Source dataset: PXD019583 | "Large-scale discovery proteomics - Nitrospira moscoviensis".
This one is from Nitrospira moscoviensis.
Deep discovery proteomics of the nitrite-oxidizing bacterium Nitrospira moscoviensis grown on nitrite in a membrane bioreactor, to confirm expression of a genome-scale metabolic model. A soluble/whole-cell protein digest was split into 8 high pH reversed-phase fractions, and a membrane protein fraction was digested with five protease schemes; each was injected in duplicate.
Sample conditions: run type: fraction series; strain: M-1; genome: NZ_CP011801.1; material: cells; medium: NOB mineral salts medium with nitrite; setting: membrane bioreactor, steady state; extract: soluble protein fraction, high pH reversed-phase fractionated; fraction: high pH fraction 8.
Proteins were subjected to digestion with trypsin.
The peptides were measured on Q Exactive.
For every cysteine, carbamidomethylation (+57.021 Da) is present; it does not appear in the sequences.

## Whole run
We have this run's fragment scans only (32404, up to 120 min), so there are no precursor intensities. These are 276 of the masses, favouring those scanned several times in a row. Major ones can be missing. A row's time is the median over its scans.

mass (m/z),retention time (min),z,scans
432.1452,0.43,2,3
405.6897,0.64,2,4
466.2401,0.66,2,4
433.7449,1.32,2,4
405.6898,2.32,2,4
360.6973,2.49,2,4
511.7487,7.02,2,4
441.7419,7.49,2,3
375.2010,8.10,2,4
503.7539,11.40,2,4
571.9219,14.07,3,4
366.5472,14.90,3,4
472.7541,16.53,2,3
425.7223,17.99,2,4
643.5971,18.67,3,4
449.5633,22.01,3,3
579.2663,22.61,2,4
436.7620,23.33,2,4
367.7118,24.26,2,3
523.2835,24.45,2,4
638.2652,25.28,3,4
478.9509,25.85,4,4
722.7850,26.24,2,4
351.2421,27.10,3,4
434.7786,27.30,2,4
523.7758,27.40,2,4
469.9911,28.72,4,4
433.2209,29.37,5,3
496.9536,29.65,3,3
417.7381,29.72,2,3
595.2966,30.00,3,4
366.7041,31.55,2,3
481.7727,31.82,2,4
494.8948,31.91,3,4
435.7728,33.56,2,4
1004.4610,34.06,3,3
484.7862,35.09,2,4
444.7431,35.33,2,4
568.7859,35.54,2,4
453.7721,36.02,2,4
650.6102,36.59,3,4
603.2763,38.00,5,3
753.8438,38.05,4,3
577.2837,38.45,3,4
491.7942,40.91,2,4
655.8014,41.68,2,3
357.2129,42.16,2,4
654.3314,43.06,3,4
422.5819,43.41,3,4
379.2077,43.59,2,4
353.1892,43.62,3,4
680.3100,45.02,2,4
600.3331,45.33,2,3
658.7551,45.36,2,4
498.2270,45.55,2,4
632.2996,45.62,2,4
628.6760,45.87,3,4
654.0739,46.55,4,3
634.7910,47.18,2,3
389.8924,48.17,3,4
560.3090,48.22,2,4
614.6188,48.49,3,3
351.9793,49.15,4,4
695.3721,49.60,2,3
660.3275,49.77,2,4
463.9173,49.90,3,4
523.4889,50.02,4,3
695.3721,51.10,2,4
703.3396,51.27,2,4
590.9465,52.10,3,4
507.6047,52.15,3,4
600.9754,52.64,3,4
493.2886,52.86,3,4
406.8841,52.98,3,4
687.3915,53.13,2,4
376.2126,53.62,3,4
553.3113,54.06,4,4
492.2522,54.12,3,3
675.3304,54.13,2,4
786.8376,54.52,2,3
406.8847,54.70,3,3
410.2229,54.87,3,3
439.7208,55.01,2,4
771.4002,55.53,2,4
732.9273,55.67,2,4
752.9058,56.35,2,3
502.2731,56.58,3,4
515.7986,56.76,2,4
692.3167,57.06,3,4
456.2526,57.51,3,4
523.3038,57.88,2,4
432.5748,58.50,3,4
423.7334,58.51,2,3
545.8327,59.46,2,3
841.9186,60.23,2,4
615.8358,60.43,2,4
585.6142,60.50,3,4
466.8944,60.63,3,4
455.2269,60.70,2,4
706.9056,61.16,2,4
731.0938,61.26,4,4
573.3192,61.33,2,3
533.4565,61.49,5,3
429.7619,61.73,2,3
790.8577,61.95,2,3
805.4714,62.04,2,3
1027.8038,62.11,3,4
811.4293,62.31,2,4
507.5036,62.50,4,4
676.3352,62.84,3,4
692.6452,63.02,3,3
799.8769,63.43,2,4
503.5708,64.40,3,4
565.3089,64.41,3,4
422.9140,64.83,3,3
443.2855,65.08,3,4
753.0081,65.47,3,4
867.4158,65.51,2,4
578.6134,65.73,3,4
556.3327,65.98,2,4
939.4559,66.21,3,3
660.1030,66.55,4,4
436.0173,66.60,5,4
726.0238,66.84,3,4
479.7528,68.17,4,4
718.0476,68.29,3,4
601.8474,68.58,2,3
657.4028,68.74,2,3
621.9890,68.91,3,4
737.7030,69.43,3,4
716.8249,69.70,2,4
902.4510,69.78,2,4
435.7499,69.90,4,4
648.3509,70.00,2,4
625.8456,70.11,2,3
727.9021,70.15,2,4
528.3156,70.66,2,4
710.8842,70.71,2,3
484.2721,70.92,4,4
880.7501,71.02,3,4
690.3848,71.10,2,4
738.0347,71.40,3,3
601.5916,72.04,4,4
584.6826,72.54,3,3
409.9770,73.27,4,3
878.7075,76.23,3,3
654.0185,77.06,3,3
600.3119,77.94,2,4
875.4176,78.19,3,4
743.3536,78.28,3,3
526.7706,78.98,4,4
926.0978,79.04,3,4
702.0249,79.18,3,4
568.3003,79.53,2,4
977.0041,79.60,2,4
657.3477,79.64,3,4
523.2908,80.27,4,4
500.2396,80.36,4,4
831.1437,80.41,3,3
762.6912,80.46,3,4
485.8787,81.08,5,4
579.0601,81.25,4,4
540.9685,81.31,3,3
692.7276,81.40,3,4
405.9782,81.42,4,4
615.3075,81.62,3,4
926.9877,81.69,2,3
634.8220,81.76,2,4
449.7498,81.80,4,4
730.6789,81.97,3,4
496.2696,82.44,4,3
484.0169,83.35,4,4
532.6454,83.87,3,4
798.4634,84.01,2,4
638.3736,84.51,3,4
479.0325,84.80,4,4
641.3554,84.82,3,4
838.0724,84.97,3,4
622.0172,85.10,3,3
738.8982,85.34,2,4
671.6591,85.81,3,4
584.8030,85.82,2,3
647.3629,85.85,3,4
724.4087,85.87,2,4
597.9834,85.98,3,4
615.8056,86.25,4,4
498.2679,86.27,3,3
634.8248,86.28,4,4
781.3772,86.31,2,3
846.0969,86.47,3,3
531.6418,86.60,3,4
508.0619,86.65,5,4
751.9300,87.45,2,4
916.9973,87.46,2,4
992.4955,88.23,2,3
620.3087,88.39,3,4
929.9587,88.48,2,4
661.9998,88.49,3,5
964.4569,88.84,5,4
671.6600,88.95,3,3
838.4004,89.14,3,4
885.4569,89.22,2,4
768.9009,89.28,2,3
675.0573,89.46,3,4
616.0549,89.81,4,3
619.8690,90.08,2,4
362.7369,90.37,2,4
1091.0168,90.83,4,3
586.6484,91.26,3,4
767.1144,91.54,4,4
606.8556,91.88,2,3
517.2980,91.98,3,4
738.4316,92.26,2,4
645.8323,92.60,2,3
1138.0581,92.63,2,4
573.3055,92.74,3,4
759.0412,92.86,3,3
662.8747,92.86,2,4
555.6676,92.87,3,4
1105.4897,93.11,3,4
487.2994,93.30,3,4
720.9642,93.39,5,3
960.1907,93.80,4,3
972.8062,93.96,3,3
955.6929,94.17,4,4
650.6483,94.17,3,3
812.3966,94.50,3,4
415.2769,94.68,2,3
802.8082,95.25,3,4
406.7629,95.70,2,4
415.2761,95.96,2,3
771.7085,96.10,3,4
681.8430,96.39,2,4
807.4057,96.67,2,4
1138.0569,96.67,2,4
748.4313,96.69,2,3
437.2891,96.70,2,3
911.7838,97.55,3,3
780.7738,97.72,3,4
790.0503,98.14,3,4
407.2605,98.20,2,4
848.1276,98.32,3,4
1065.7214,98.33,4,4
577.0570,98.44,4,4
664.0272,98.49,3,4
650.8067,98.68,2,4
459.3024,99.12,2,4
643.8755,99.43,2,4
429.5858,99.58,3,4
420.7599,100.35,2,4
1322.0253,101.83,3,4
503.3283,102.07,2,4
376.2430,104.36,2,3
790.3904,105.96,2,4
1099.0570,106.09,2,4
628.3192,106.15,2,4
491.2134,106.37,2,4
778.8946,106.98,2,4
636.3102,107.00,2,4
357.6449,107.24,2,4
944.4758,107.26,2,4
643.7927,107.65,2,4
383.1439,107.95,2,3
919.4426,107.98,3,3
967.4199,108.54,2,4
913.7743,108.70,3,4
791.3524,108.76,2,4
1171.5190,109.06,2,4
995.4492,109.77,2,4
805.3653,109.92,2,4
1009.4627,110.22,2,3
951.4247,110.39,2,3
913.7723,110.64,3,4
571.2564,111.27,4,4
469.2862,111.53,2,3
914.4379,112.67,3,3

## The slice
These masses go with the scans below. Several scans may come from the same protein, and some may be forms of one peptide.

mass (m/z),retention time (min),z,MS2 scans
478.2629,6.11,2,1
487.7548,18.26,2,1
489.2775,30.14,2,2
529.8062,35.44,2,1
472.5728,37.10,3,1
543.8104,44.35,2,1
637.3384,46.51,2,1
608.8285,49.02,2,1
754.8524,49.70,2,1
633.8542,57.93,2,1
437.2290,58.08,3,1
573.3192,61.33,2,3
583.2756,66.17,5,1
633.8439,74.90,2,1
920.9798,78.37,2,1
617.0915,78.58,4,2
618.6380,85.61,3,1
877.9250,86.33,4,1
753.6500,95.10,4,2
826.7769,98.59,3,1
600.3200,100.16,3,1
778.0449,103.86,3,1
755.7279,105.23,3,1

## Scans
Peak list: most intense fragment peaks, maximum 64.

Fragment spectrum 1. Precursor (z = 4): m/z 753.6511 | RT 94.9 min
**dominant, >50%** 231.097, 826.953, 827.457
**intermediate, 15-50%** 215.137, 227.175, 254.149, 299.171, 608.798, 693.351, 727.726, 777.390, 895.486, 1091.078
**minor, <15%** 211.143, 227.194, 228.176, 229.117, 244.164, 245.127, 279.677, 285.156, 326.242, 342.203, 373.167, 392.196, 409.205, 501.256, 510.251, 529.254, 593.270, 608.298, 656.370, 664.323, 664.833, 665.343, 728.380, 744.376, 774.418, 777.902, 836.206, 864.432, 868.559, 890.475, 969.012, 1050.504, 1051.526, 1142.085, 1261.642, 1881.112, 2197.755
Rank 1: GQVELTTTPFFHPIMPLVIDTDINRR isolated at M+1
Probability: 90%
Not ruled out: none
Source protein: Glycoside hydrolase, family 57 (NITMOv2_3743, A0A0K2GH10)
Fragment ions: 827.457: y14++ iso1 | 826.953: y14++ | 1091.078: y18++ | 727.726: y18+++ | 895.486: y15++ | 656.370: y11++ | 529.254: int PFFH | 342.203: int VEL | 728.380: b13++ | 774.418: y6 | 969.012: y16++ | 510.251: b5-NH3 | 285.156: b3 | 279.677: y4++ | 326.242: int LVI | 392.196: int PFF

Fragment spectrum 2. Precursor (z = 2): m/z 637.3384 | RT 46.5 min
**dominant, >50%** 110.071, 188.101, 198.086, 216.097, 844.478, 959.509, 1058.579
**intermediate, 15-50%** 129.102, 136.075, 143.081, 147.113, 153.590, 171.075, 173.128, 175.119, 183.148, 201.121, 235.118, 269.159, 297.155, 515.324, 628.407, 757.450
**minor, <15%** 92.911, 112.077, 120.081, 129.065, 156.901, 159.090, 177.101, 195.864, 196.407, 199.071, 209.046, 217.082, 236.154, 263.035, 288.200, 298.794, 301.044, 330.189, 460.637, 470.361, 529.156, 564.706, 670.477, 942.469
Rank 1: NTVDSEIQVIR
Probability: 99%
Not ruled out: none
Source protein: Putative Outer membrane efflux protein (NITMOv2_4293, A0A0K2GI97)
Fragment ions: 959.509: y8 | 844.478: y7 | 1058.579: y9 | 216.097: b2 | 198.086: b2-H2O | 188.101: a2 | 175.119: y1 | 515.324: y4 | 297.155: b3-H2O | 173.128: int TV-CO | 628.407: y5 | 757.450: y6 | 201.121: int TV | 942.469: y8-NH3 | 199.071: b2-NH3 | 288.200: y2 | 217.082: int SE

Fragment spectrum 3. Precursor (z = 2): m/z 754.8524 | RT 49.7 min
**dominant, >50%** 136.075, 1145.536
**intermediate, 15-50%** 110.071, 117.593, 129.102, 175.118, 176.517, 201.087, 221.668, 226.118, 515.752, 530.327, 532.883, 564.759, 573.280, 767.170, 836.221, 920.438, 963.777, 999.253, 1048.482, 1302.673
Rank 1: EAYPQCTEILER
Probability: 90%
Not ruled out: none
Source protein: Radical SAM superfamily protein (NITMOv2_0499, A0A0K2G7N6)
Fragment ions: 136.075: imm. Y | 175.118: y1 | 573.280: y9++ | 920.438: y7 | 226.118: int PQ | 201.087: b2 | 530.327: y4 | 515.752: y8-H2O++

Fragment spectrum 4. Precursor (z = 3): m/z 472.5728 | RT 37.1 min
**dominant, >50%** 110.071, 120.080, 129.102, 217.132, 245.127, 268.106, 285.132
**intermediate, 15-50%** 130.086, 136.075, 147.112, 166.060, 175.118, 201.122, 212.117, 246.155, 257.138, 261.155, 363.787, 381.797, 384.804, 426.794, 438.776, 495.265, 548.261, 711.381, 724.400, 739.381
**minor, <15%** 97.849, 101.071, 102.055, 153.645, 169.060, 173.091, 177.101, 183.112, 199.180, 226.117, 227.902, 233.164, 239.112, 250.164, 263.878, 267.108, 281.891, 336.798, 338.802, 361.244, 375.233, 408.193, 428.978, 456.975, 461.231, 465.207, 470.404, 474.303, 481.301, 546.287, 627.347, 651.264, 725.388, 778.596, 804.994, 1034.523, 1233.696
Rank 1: FHPFYPEHTLK
Probability: 99%
Not ruled out: none
Source protein: Putative quinol-cytochrome c reductase, cytochrome b subunit (NITMOv2_1280, A0A0K2G9T1)
Fragment ions: 285.132: b2 | 120.080: imm. F | 110.071: imm. H | 129.102: y1-H2O | 136.075: imm. Y | 724.400: y6 | 147.112: y1 | 257.138: a2 | 130.086: y1-NH3 | 1034.523: y8 | 102.055: imm. E | 465.207: int PEHT | 361.244: y3 | 627.347: y5 | 408.193: int PFY

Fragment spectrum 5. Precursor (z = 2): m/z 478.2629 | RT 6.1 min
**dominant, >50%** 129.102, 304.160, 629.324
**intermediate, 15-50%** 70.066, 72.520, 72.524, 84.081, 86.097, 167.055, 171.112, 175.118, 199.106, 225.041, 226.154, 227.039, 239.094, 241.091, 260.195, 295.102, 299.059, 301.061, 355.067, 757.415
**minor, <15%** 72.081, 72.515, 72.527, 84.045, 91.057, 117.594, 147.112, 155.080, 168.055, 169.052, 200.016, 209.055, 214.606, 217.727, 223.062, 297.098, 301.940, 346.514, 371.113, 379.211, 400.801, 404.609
Rank 1: TPKPIDER
Probability: 99%
Not ruled out: none
Source protein: NADH-quinone oxidoreductase subunit J (nuoJ, A0A0K2G6K4)
Fragment ions: 629.324: y5 | 304.160: y2 | 84.081: imm. K-NH3 | 70.066: imm. P | 171.112: a2 | 175.118: y1 | 86.097: imm. L/I | 199.106: b2 | 757.415: y6 | 379.211: y6++ | 84.045: imm. E-H2O

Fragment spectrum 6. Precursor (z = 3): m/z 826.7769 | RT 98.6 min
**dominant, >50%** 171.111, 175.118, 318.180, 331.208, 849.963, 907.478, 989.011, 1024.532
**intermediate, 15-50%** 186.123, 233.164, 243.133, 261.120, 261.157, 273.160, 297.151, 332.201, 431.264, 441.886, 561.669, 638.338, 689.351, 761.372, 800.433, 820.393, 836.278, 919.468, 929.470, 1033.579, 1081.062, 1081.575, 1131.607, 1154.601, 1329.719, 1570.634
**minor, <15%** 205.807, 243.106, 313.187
Rank 1: AVFLAYDVGGRPLSLVMTAADGVR
Probability: 99%
Not ruled out: none
Source protein: Putative zinc-finger domain-containing protein (NITMOv2_3034, A0A0K2GF19)
Fragment ions: 331.208: y3 | 318.180: b3 | 1024.532: y20++ | 989.011: y19++ | 849.963: y17++ | 171.111: b2 | 907.478: y18++ | 175.118: y1 | 800.433: y16++ | 261.157: int FL | 233.164: int FL-CO | 820.393: y8 | 1081.062: y21++ | 689.351: y7 | 1154.601: y22++ | 919.468: y9 | 1329.719: y13 | 1131.607: b11-H2O | 431.264: b4

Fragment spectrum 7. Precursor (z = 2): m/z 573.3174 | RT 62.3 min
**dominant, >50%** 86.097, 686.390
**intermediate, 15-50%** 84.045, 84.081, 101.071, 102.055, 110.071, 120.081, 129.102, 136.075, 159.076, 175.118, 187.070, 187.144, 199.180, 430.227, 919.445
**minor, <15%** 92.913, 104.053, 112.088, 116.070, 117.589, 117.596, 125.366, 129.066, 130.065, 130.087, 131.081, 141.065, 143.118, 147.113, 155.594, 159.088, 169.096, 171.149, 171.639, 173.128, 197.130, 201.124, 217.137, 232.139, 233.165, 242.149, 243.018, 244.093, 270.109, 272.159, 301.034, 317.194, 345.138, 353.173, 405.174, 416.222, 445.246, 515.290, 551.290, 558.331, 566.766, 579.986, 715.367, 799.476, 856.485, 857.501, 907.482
Rank 1: LLGFAEVPGSR
Probability: 98%
Not ruled out: none
Source protein: Putative quinol-cytochrome c reductase, cytochrome b subunit (NITMOv2_1280, A0A0K2G9T1)
Fragment ions: 86.097: imm. L/I | 120.081: imm. F | 175.118: y1 | 199.180: a2 | 84.045: imm. E-H2O | 919.445: y9 | 102.055: imm. E | 416.222: y4 | 715.367: y7 | 515.290: y5 | 405.174: int GFAE | 112.088: imm. R-NH3

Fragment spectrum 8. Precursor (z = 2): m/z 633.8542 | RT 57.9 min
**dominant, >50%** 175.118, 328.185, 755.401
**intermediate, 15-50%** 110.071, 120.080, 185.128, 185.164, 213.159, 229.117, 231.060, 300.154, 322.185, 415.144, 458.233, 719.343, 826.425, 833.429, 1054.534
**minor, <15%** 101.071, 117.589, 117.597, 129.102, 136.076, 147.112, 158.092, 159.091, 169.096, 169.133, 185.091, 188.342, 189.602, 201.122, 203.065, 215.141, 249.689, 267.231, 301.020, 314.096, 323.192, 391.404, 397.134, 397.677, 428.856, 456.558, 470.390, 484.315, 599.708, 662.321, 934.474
Rank 1: LVDLAPSLPADR
Probability: 99%
Not ruled out: none
Source protein: Glycoside hydrolase, family 57 (NITMOv2_3743, A0A0K2GH10)
Fragment ions: 755.401: y7 | 328.185: b3 | 175.118: y1 | 185.164: a2 | 300.154: int DLA | 458.233: y4 | 213.159: b2 | 158.092: y1-NH3

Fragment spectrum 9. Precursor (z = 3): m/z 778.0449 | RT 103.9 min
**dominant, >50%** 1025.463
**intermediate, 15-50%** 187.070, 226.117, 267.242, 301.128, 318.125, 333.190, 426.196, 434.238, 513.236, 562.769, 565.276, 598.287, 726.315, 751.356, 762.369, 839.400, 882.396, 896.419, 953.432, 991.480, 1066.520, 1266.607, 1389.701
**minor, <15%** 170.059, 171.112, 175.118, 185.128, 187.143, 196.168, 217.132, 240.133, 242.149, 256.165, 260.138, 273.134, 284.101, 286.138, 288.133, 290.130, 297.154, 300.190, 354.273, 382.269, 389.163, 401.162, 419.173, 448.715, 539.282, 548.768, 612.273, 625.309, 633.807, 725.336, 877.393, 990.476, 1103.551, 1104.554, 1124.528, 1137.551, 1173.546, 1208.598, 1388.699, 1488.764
Rank 1: YHPDVNLGEVAALAMWMTWK
Probability: 99%
Not ruled out: none
Source protein: Glutamate dehydrogenase (gdhA, A0A0K2G876)
Fragment ions: 1025.463: b9 | 434.238: y3 | 513.236: b9++ | 301.128: b2 | 953.432: y7 | 333.190: y2 | 882.396: y6 | 751.356: y5 | 565.276: y4 | 726.315: b6 | 896.419: b8 | 562.769: b10++ | 839.400: b7 | 187.070: int GE | 598.287: b11++ | 318.125: int MW | 1066.520: y8 | 426.196: int PDVN | 1266.607: b12 | 1137.551: y9 | 448.715: b8++ | 171.112: int LG | 256.165: int AAL | 612.273: b5 | 539.282: int PDVNL | 185.128: int AL | 1124.528: b10 | 288.133: int TW | 1208.598: y10 | 260.138: int TW-CO | 419.173: int WMT | 286.138: int GEV | 633.807: b12++ | 290.130: int MW-CO | 389.163: int AMW | 273.134: a2 | 401.162: int WMT-H2O | 242.149: int VAA
Probable second peptide in the scan: FPQASVLVVGDLILDHYVMGR/3 at m/z 777.08, with 175.118: y1 | 625.309: y5 | 762.369: y6 | 877.393: y7 | 990.476: y8 | 1388.699: y12

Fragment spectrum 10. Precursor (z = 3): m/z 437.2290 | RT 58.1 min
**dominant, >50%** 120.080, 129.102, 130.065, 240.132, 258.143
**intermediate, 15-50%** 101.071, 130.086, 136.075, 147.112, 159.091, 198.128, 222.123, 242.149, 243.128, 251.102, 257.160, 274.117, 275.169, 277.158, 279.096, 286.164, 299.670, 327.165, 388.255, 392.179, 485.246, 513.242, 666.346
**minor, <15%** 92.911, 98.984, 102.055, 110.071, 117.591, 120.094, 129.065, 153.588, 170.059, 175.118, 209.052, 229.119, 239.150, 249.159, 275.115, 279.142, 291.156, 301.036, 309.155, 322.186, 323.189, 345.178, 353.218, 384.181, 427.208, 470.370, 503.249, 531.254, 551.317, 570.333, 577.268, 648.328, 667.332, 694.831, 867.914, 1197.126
Rank 1: EKSWIDYIQK
Probability: 99%
Not ruled out: none
Source protein: Putative quinol-cytochrome c reductase, cytochrome b subunit (NITMOv2_1280, A0A0K2G9T1)
Fragment ions: 129.102: y1-H2O | 258.143: b2 | 240.132: b2-H2O | 136.075: imm. Y | 257.160: y2-H2O | 275.169: y2 | 666.346: y5 | 147.112: y1 | 388.255: y3 | 513.242: b4-H2O | 327.165: b3-H2O | 159.091: imm. W | 101.071: imm. Q | 130.086: y1-NH3 | 392.179: int IDY | 551.317: y4 | 102.055: a1 | 648.328: y5-H2O | 531.254: b4 | 345.178: b3

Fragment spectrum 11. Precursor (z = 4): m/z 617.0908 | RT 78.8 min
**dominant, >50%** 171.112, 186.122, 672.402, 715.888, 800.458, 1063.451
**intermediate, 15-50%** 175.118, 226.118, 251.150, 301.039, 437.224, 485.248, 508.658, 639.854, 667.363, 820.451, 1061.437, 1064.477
Rank 1: NVWLHLGLTPPADLHQPISVTR isolated at M+1
Probability: 90%
Not ruled out: none
Source protein: Glycoside hydrolase, family 57 (NITMOv2_3743, A0A0K2GH10)
Fragment ions: 715.888: y13++ | 672.402: y6 | 186.122: a2 | 171.112: int LG | 800.458: y7 | 175.118: y1 | 226.118: int QP | 251.150: int LH | 667.363: y12++ | 820.451: b7

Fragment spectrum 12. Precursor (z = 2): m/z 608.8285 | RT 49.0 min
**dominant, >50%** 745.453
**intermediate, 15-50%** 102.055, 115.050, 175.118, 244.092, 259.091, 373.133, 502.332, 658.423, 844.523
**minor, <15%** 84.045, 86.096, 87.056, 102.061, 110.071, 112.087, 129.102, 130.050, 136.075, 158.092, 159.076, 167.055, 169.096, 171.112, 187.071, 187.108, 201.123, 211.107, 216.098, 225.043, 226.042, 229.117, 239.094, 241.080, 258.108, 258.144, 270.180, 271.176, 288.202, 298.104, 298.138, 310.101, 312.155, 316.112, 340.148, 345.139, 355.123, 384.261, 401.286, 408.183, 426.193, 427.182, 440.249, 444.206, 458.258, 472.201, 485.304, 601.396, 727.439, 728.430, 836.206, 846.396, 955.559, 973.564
Rank 1: GGEEVSGVTLLR
Probability: 99%
Not ruled out: none
Source protein: Putative quinol-cytochrome c reductase, cytochrome b subunit (NITMOv2_1280, A0A0K2G9T1)
Fragment ions: 745.453: y7 | 844.523: y8 | 102.055: imm. E | 244.092: b3 | 658.423: y6 | 115.050: b2 | 175.118: y1 | 259.091: int EE | 373.133: b4 | 502.332: y4 | 187.071: int GE | 241.080: int EE-H2O | 973.564: y9 | 86.096: imm. L/I | 84.045: imm. E-H2O | 87.056: a2 | 316.112: int GEE | 355.123: b4-H2O | 201.123: int VT | 601.396: y5 | 216.098: a3 | 345.139: a4 | 444.206: a5 | 401.286: y3 | 159.076: int GE-CO | 169.096: int VS-H2O | 288.202: y2 | 158.092: y1-NH3 | 727.439: y7-H2O | 271.176: y2-NH3 | 728.430: y7-NH3 | 298.104: int GEE-H2O | 211.107: int EV-H2O | 955.559: y9-H2O | 229.117: int EV | 384.261: y3-NH3 | 258.144: int GVT | 472.201: b5 | 112.087: imm. R-NH3 | 187.108: int VS | 485.304: y4-NH3

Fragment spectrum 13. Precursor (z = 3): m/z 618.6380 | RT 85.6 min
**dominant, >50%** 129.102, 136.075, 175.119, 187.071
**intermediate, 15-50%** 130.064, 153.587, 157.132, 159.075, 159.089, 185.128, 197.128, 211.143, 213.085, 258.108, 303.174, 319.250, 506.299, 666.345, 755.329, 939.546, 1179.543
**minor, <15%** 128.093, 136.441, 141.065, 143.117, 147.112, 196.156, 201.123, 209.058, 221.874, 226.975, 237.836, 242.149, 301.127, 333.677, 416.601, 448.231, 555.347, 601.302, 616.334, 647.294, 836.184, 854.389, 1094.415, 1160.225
Rank 1: DAAAAFKPDLVCFSWR
Probability: 90%
Not ruled out: none
Source protein: Radical SAM superfamily protein (NITMOv2_0499, A0A0K2G7N6)
Fragment ions: 175.119: y1 | 187.071: b2 | 1179.543: y9 | 159.075: a2 | 755.329: y5 | 258.108: b3 | 159.089: imm. W | 854.389: y6 | 448.231: y3

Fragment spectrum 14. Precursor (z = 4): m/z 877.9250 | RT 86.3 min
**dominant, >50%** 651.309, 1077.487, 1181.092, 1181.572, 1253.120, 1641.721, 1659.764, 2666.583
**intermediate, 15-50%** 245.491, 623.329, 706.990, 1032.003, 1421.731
Rank 1: VQASTMSDALAAGPPAEHLPMLHSGSWINQDFK isolated at M+2
Probability: 60%
Not ruled out: none
Source protein: Glycoside hydrolase, family 57 (NITMOv2_3743, A0A0K2GH10), if the peptide is right
Fragment ions: 1181.572: y10 | 1659.764: y14 | 1181.092: y21++ | 1077.487: y9-NH3 | 651.309: y5

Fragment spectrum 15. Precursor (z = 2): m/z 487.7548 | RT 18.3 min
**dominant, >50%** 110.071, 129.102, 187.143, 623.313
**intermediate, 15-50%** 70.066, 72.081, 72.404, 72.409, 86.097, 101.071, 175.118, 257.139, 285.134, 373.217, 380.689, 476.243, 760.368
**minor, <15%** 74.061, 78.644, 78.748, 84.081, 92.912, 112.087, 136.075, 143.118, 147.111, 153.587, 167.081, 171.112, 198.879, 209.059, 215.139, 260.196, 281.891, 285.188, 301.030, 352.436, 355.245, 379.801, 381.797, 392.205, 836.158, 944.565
Rank 1: TLHFATER
Probability: 99%
Not ruled out: none
Source protein: Glutamate dehydrogenase (gdhA, A0A0K2G876)
Fragment ions: 110.071: imm. H | 187.143: a2 | 623.313: y5 | 175.118: y1 | 380.689: y6++ | 86.097: imm. L/I | 476.243: y4 | 760.368: y6 | 285.134: int HF | 257.139: int HF-CO | 74.061: a1 | 215.139: b2 | 112.087: imm. R-NH3

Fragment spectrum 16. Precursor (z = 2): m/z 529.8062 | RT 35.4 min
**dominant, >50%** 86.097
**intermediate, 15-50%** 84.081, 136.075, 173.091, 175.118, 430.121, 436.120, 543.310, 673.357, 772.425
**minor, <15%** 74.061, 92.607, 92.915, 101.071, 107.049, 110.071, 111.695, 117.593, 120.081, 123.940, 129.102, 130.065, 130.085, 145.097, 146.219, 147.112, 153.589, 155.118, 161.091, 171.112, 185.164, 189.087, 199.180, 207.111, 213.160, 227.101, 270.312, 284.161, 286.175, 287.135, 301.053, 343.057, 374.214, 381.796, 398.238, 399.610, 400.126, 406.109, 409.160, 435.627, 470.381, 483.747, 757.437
Rank 1: TSLITPEVAK
Probability: 90%
Not ruled out: none
Source protein: Radical SAM superfamily protein (NITMOv2_0499, A0A0K2G7N6)
Fragment ions: 86.097: imm. L/I | 84.081: imm. K-NH3 | 543.310: y5 | 129.102: y1-H2O | 161.091: a2 | 74.061: a1 | 147.112: y1 | 189.087: b2 | 284.161: b3-H2O | 757.437: y7 | 130.085: y1-NH3

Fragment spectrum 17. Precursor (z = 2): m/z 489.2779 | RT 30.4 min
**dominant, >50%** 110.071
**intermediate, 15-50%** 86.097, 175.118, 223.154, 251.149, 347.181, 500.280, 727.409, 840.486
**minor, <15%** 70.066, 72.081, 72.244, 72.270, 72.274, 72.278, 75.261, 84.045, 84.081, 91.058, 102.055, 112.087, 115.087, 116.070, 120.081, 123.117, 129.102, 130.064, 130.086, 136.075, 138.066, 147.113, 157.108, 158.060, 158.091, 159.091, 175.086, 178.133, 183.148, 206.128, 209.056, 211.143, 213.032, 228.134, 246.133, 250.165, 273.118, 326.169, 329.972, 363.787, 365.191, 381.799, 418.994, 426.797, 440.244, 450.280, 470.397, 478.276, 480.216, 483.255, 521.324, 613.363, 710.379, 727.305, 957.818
Rank 1: HLNIPIDR
Probability: 99%
Not ruled out: none
Source protein: Glutamate dehydrogenase (gdhA, A0A0K2G876)
Fragment ions: 110.071: imm. H | 223.154: a2 | 175.118: y1 | 251.149: b2 | 727.409: y6 | 500.280: y4 | 86.097: imm. L/I | 840.486: y7 | 347.181: b3-H2O | 70.066: imm. P | 483.255: y4-NH3 | 478.276: b4 | 710.379: y6-NH3 | 613.363: y5 | 112.087: imm. R-NH3 | 365.191: b3 | 228.134: int LN | 450.280: a4 | 158.091: y1-NH3 | 273.118: y2-NH3 | 326.169: int PID | 183.148: int IP-CO | 211.143: int IP | 157.108: y1-H2O

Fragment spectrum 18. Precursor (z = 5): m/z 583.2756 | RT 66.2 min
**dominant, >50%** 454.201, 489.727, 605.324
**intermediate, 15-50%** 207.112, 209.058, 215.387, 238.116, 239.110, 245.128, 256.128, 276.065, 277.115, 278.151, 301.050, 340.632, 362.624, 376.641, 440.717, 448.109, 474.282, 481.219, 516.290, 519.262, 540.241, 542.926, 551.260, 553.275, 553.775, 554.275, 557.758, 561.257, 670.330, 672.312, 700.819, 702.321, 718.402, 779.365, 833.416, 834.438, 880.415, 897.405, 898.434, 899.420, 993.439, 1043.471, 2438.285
Rank 1: no confident match

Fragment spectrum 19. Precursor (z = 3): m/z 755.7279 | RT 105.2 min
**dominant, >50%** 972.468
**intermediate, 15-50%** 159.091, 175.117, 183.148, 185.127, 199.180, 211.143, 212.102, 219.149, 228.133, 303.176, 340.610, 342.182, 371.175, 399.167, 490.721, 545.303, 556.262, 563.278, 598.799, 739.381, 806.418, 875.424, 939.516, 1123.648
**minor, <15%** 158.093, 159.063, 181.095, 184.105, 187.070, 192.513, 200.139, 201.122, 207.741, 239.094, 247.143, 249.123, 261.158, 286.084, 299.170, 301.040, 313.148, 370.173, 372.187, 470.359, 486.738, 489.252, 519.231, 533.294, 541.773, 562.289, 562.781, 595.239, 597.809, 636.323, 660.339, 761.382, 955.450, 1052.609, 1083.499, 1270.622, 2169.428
Rank 1: VFPLMFFLGIQPNTDLEQR
Probability: 99%
Not ruled out: none
Source protein: Radical SAM superfamily protein (NITMOv2_0499, A0A0K2G7N6)
Fragment ions: 972.468: y8 | 219.149: a2 | 175.117: y1 | 545.303: y4 | 303.176: y2 | 598.799: y10-NH3++ | 342.182: int PLM | 875.424: y7 | 761.382: y6 | 372.187: y6-H2O++ | 1083.499: y9-NH3 | 636.323: int PLMFF | 247.143: b2 | 660.339: y5 | 1270.622: y11 | 489.252: int FPLM | 158.093: y1-NH3 | 955.450: y8-NH3 | 541.773: y9-H2O++ | 313.148: int PNT | 486.738: y8++ | 299.170: int GIQ

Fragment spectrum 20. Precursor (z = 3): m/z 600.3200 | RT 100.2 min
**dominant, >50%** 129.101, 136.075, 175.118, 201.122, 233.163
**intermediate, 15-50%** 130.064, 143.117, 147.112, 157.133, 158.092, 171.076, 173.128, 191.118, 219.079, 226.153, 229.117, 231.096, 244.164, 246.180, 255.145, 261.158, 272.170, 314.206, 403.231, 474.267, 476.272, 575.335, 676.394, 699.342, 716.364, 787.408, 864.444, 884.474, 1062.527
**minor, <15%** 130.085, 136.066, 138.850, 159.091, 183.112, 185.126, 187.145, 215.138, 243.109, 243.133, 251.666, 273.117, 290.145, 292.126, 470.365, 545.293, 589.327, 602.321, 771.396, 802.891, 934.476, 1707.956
Rank 1: FLSLLYGAFANQALDR
Probability: 99%
Not ruled out: none
Source protein: Glycoside hydrolase, family 57 (NITMOv2_3743, A0A0K2GH10)
Fragment ions: 175.118: y1 | 136.075: imm. Y | 233.163: a2 | 201.122: int LS | 474.267: y4 | 787.408: y7 | 173.128: int LS-CO | 261.158: b2 | 403.231: y3 | 716.364: y6 | 158.092: y1-NH3 | 314.206: int LSL | 1062.527: y10 | 699.342: y6-NH3 | 157.133: int AL-CO | 934.476: y8 | 602.321: y5 | 292.126: int YGA | 290.145: y2 | 185.126: int AL | 243.109: int NQ | 273.117: y2-NH3 | 183.112: int LS-H2O
Probable second peptide in the scan: LDEVKDALLEIGIQGMTVTEVK/4 at m/z 601.08, with 147.112: y1 | 229.117: b2 | 246.180: y2 | 476.272: y4 | 575.335: y5 | 864.444: y8 | 884.474: b8

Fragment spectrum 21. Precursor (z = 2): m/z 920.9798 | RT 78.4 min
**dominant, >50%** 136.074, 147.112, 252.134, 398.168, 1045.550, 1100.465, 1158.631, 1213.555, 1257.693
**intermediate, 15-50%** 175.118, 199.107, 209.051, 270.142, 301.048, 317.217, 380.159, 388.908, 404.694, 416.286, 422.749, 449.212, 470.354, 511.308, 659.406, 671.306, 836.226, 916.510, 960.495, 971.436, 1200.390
Rank 1: GDAPTAAVLEEGATAAVGIK
Probability: 90%
Not ruled out: none
Source protein: NADH-quinone oxidoreductase subunit J (nuoJ, A0A0K2G6K4)
Fragment ions: 1158.631: y12 | 252.134: int APT-H2O | 1257.693: y13 | 1045.550: y11 | 147.112: y1 | 317.217: y3 | 916.510: y10 | 659.406: y7 | 416.286: y4 | 270.142: int APT

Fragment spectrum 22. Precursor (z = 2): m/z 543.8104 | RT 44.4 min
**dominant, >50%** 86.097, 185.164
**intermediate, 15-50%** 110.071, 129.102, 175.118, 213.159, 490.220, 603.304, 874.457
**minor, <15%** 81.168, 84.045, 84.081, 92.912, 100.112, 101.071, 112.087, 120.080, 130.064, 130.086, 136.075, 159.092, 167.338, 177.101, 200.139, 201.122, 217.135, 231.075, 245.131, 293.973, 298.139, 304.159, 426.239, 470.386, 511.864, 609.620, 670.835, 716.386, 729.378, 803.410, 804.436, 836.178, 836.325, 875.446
Rank 1: IVASILGEER
Probability: 99%
Not ruled out: none
Source protein: Radical SAM superfamily protein (NITMOv2_0499, A0A0K2G7N6)
Fragment ions: 86.097: imm. L/I | 185.164: a2 | 874.457: y8 | 213.159: b2 | 175.118: y1 | 490.220: y4 | 603.304: y5 | 803.410: y7 | 304.159: y2 | 201.122: int SI | 716.386: y6 | 84.045: imm. E-H2O | 112.087: imm. R-NH3

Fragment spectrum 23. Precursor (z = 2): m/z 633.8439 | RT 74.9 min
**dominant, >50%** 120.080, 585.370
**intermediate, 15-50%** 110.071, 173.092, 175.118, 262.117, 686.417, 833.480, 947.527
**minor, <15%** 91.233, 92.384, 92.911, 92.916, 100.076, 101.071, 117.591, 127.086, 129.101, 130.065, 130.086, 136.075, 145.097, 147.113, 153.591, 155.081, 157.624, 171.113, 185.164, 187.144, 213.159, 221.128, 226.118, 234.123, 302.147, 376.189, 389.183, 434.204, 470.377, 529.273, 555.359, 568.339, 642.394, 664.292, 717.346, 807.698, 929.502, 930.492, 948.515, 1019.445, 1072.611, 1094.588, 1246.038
Rank 1: ATFNFTPSLLR
Probability: 99%
Not ruled out: none
Source protein: Glycoside hydrolase, family 57 (NITMOv2_3743, A0A0K2GH10)
Fragment ions: 120.080: imm. F | 585.370: y5 | 262.117: int FN | 947.527: y8 | 686.417: y6 | 833.480: y7 | 175.118: y1 | 173.092: b2 | 155.081: b2-H2O | 145.097: a2 | 234.123: int FN-CO | 302.147: b3-H2O | 568.339: y5-NH3 | 1094.588: y9 | 434.204: b4 | 930.492: y8-NH3

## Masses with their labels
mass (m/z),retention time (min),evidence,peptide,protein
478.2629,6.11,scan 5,TPKPIDER,nuoJ
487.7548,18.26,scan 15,TLHFATER,gdhA
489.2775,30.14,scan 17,HLNIPIDR,gdhA
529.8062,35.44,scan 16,TSLITPEVAK,Radical SAM superfamily protein (A0A0K2G7N6)
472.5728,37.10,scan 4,FHPFYPEHTLK,"Putative quinol-cytochrome c reductase, cytochrome b subunit (A0A0K2G9T1)"
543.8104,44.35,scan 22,IVASILGEER,Radical SAM superfamily protein (A0A0K2G7N6)
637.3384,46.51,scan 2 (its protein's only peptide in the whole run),NTVDSEIQVIR,Putative Outer membrane efflux protein (A0A0K2GI97) (rests on one peptide)
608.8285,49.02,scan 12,GGEEVSGVTLLR,"Putative quinol-cytochrome c reductase, cytochrome b subunit (A0A0K2G9T1)"
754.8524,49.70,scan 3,EAYPQCTEILER,Radical SAM superfamily protein (A0A0K2G7N6)
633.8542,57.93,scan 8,LVDLAPSLPADR,"Glycoside hydrolase, family 57 (A0A0K2GH10)"
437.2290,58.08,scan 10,EKSWIDYIQK,"Putative quinol-cytochrome c reductase, cytochrome b subunit (A0A0K2G9T1)"
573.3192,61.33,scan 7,LLGFAEVPGSR,"Putative quinol-cytochrome c reductase, cytochrome b subunit (A0A0K2G9T1)"
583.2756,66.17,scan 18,not assigned,-
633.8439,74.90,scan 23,ATFNFTPSLLR,"Glycoside hydrolase, family 57 (A0A0K2GH10)"
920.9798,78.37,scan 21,GDAPTAAVLEEGATAAVGIK,nuoJ
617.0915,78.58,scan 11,NVWLHLGLTPPADLHQPISVTR isolated at M+1,"Glycoside hydrolase, family 57 (A0A0K2GH10)"
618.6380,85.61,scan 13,DAAAAFKPDLVCFSWR,Radical SAM superfamily protein (A0A0K2G7N6)
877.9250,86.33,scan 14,VQASTMSDALAAGPPAEHLPMLHSGSWINQDFK isolated at M+2 (uncertain),"Glycoside hydrolase, family 57 (A0A0K2GH10), if the peptide is right"
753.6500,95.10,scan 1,GQVELTTTPFFHPIMPLVIDTDINRR isolated at M+1,"Glycoside hydrolase, family 57 (A0A0K2GH10)"
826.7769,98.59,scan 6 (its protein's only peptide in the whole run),AVFLAYDVGGRPLSLVMTAADGVR,Putative zinc-finger domain-containing protein (A0A0K2GF19) (rests on one peptide)
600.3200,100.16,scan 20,FLSLLYGAFANQALDR,"Glycoside hydrolase, family 57 (A0A0K2GH10)"
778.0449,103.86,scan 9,YHPDVNLGEVAALAMWMTWK,gdhA
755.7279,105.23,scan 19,VFPLMFFLGIQPNTDLEQR,Radical SAM superfamily protein (A0A0K2G7N6)

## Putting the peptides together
- Scans 1, 8, 11, 20 and 23: 5 peptides of Glycoside hydrolase, family 57 (NITMOv2_3743, A0A0K2GH10). These scans cover residues 53-63, 206-231, 397-412, 472-483 and 525-546 of its 733 residues. Scan 14 may belong here too.
- Scans 3, 13, 16, 19 and 22: 5 peptides of Radical SAM superfamily protein (NITMOv2_0499, A0A0K2G7N6). These scans cover residues 54-69, 287-298, 314-323 and 398-426 of its 542 residues.
- Scans 4, 7, 10 and 12: 4 peptides of Putative quinol-cytochrome c reductase, cytochrome b subunit (NITMOv2_1280, A0A0K2G9T1). These scans cover residues 22-31, 179-190, 216-226 and 228-238 of its 348 residues.
- Scans 5 and 21: 2 peptides of NADH-quinone oxidoreductase subunit J (nuoJ, A0A0K2G6K4). These scans cover residues 116-135 and 164-171 of its 174 residues.
- Scans 9, 15 and 17: 3 peptides of Glutamate dehydrogenase (gdhA, A0A0K2G876). These scans cover residues 76-95, 205-212 and 384-391 of its 418 residues.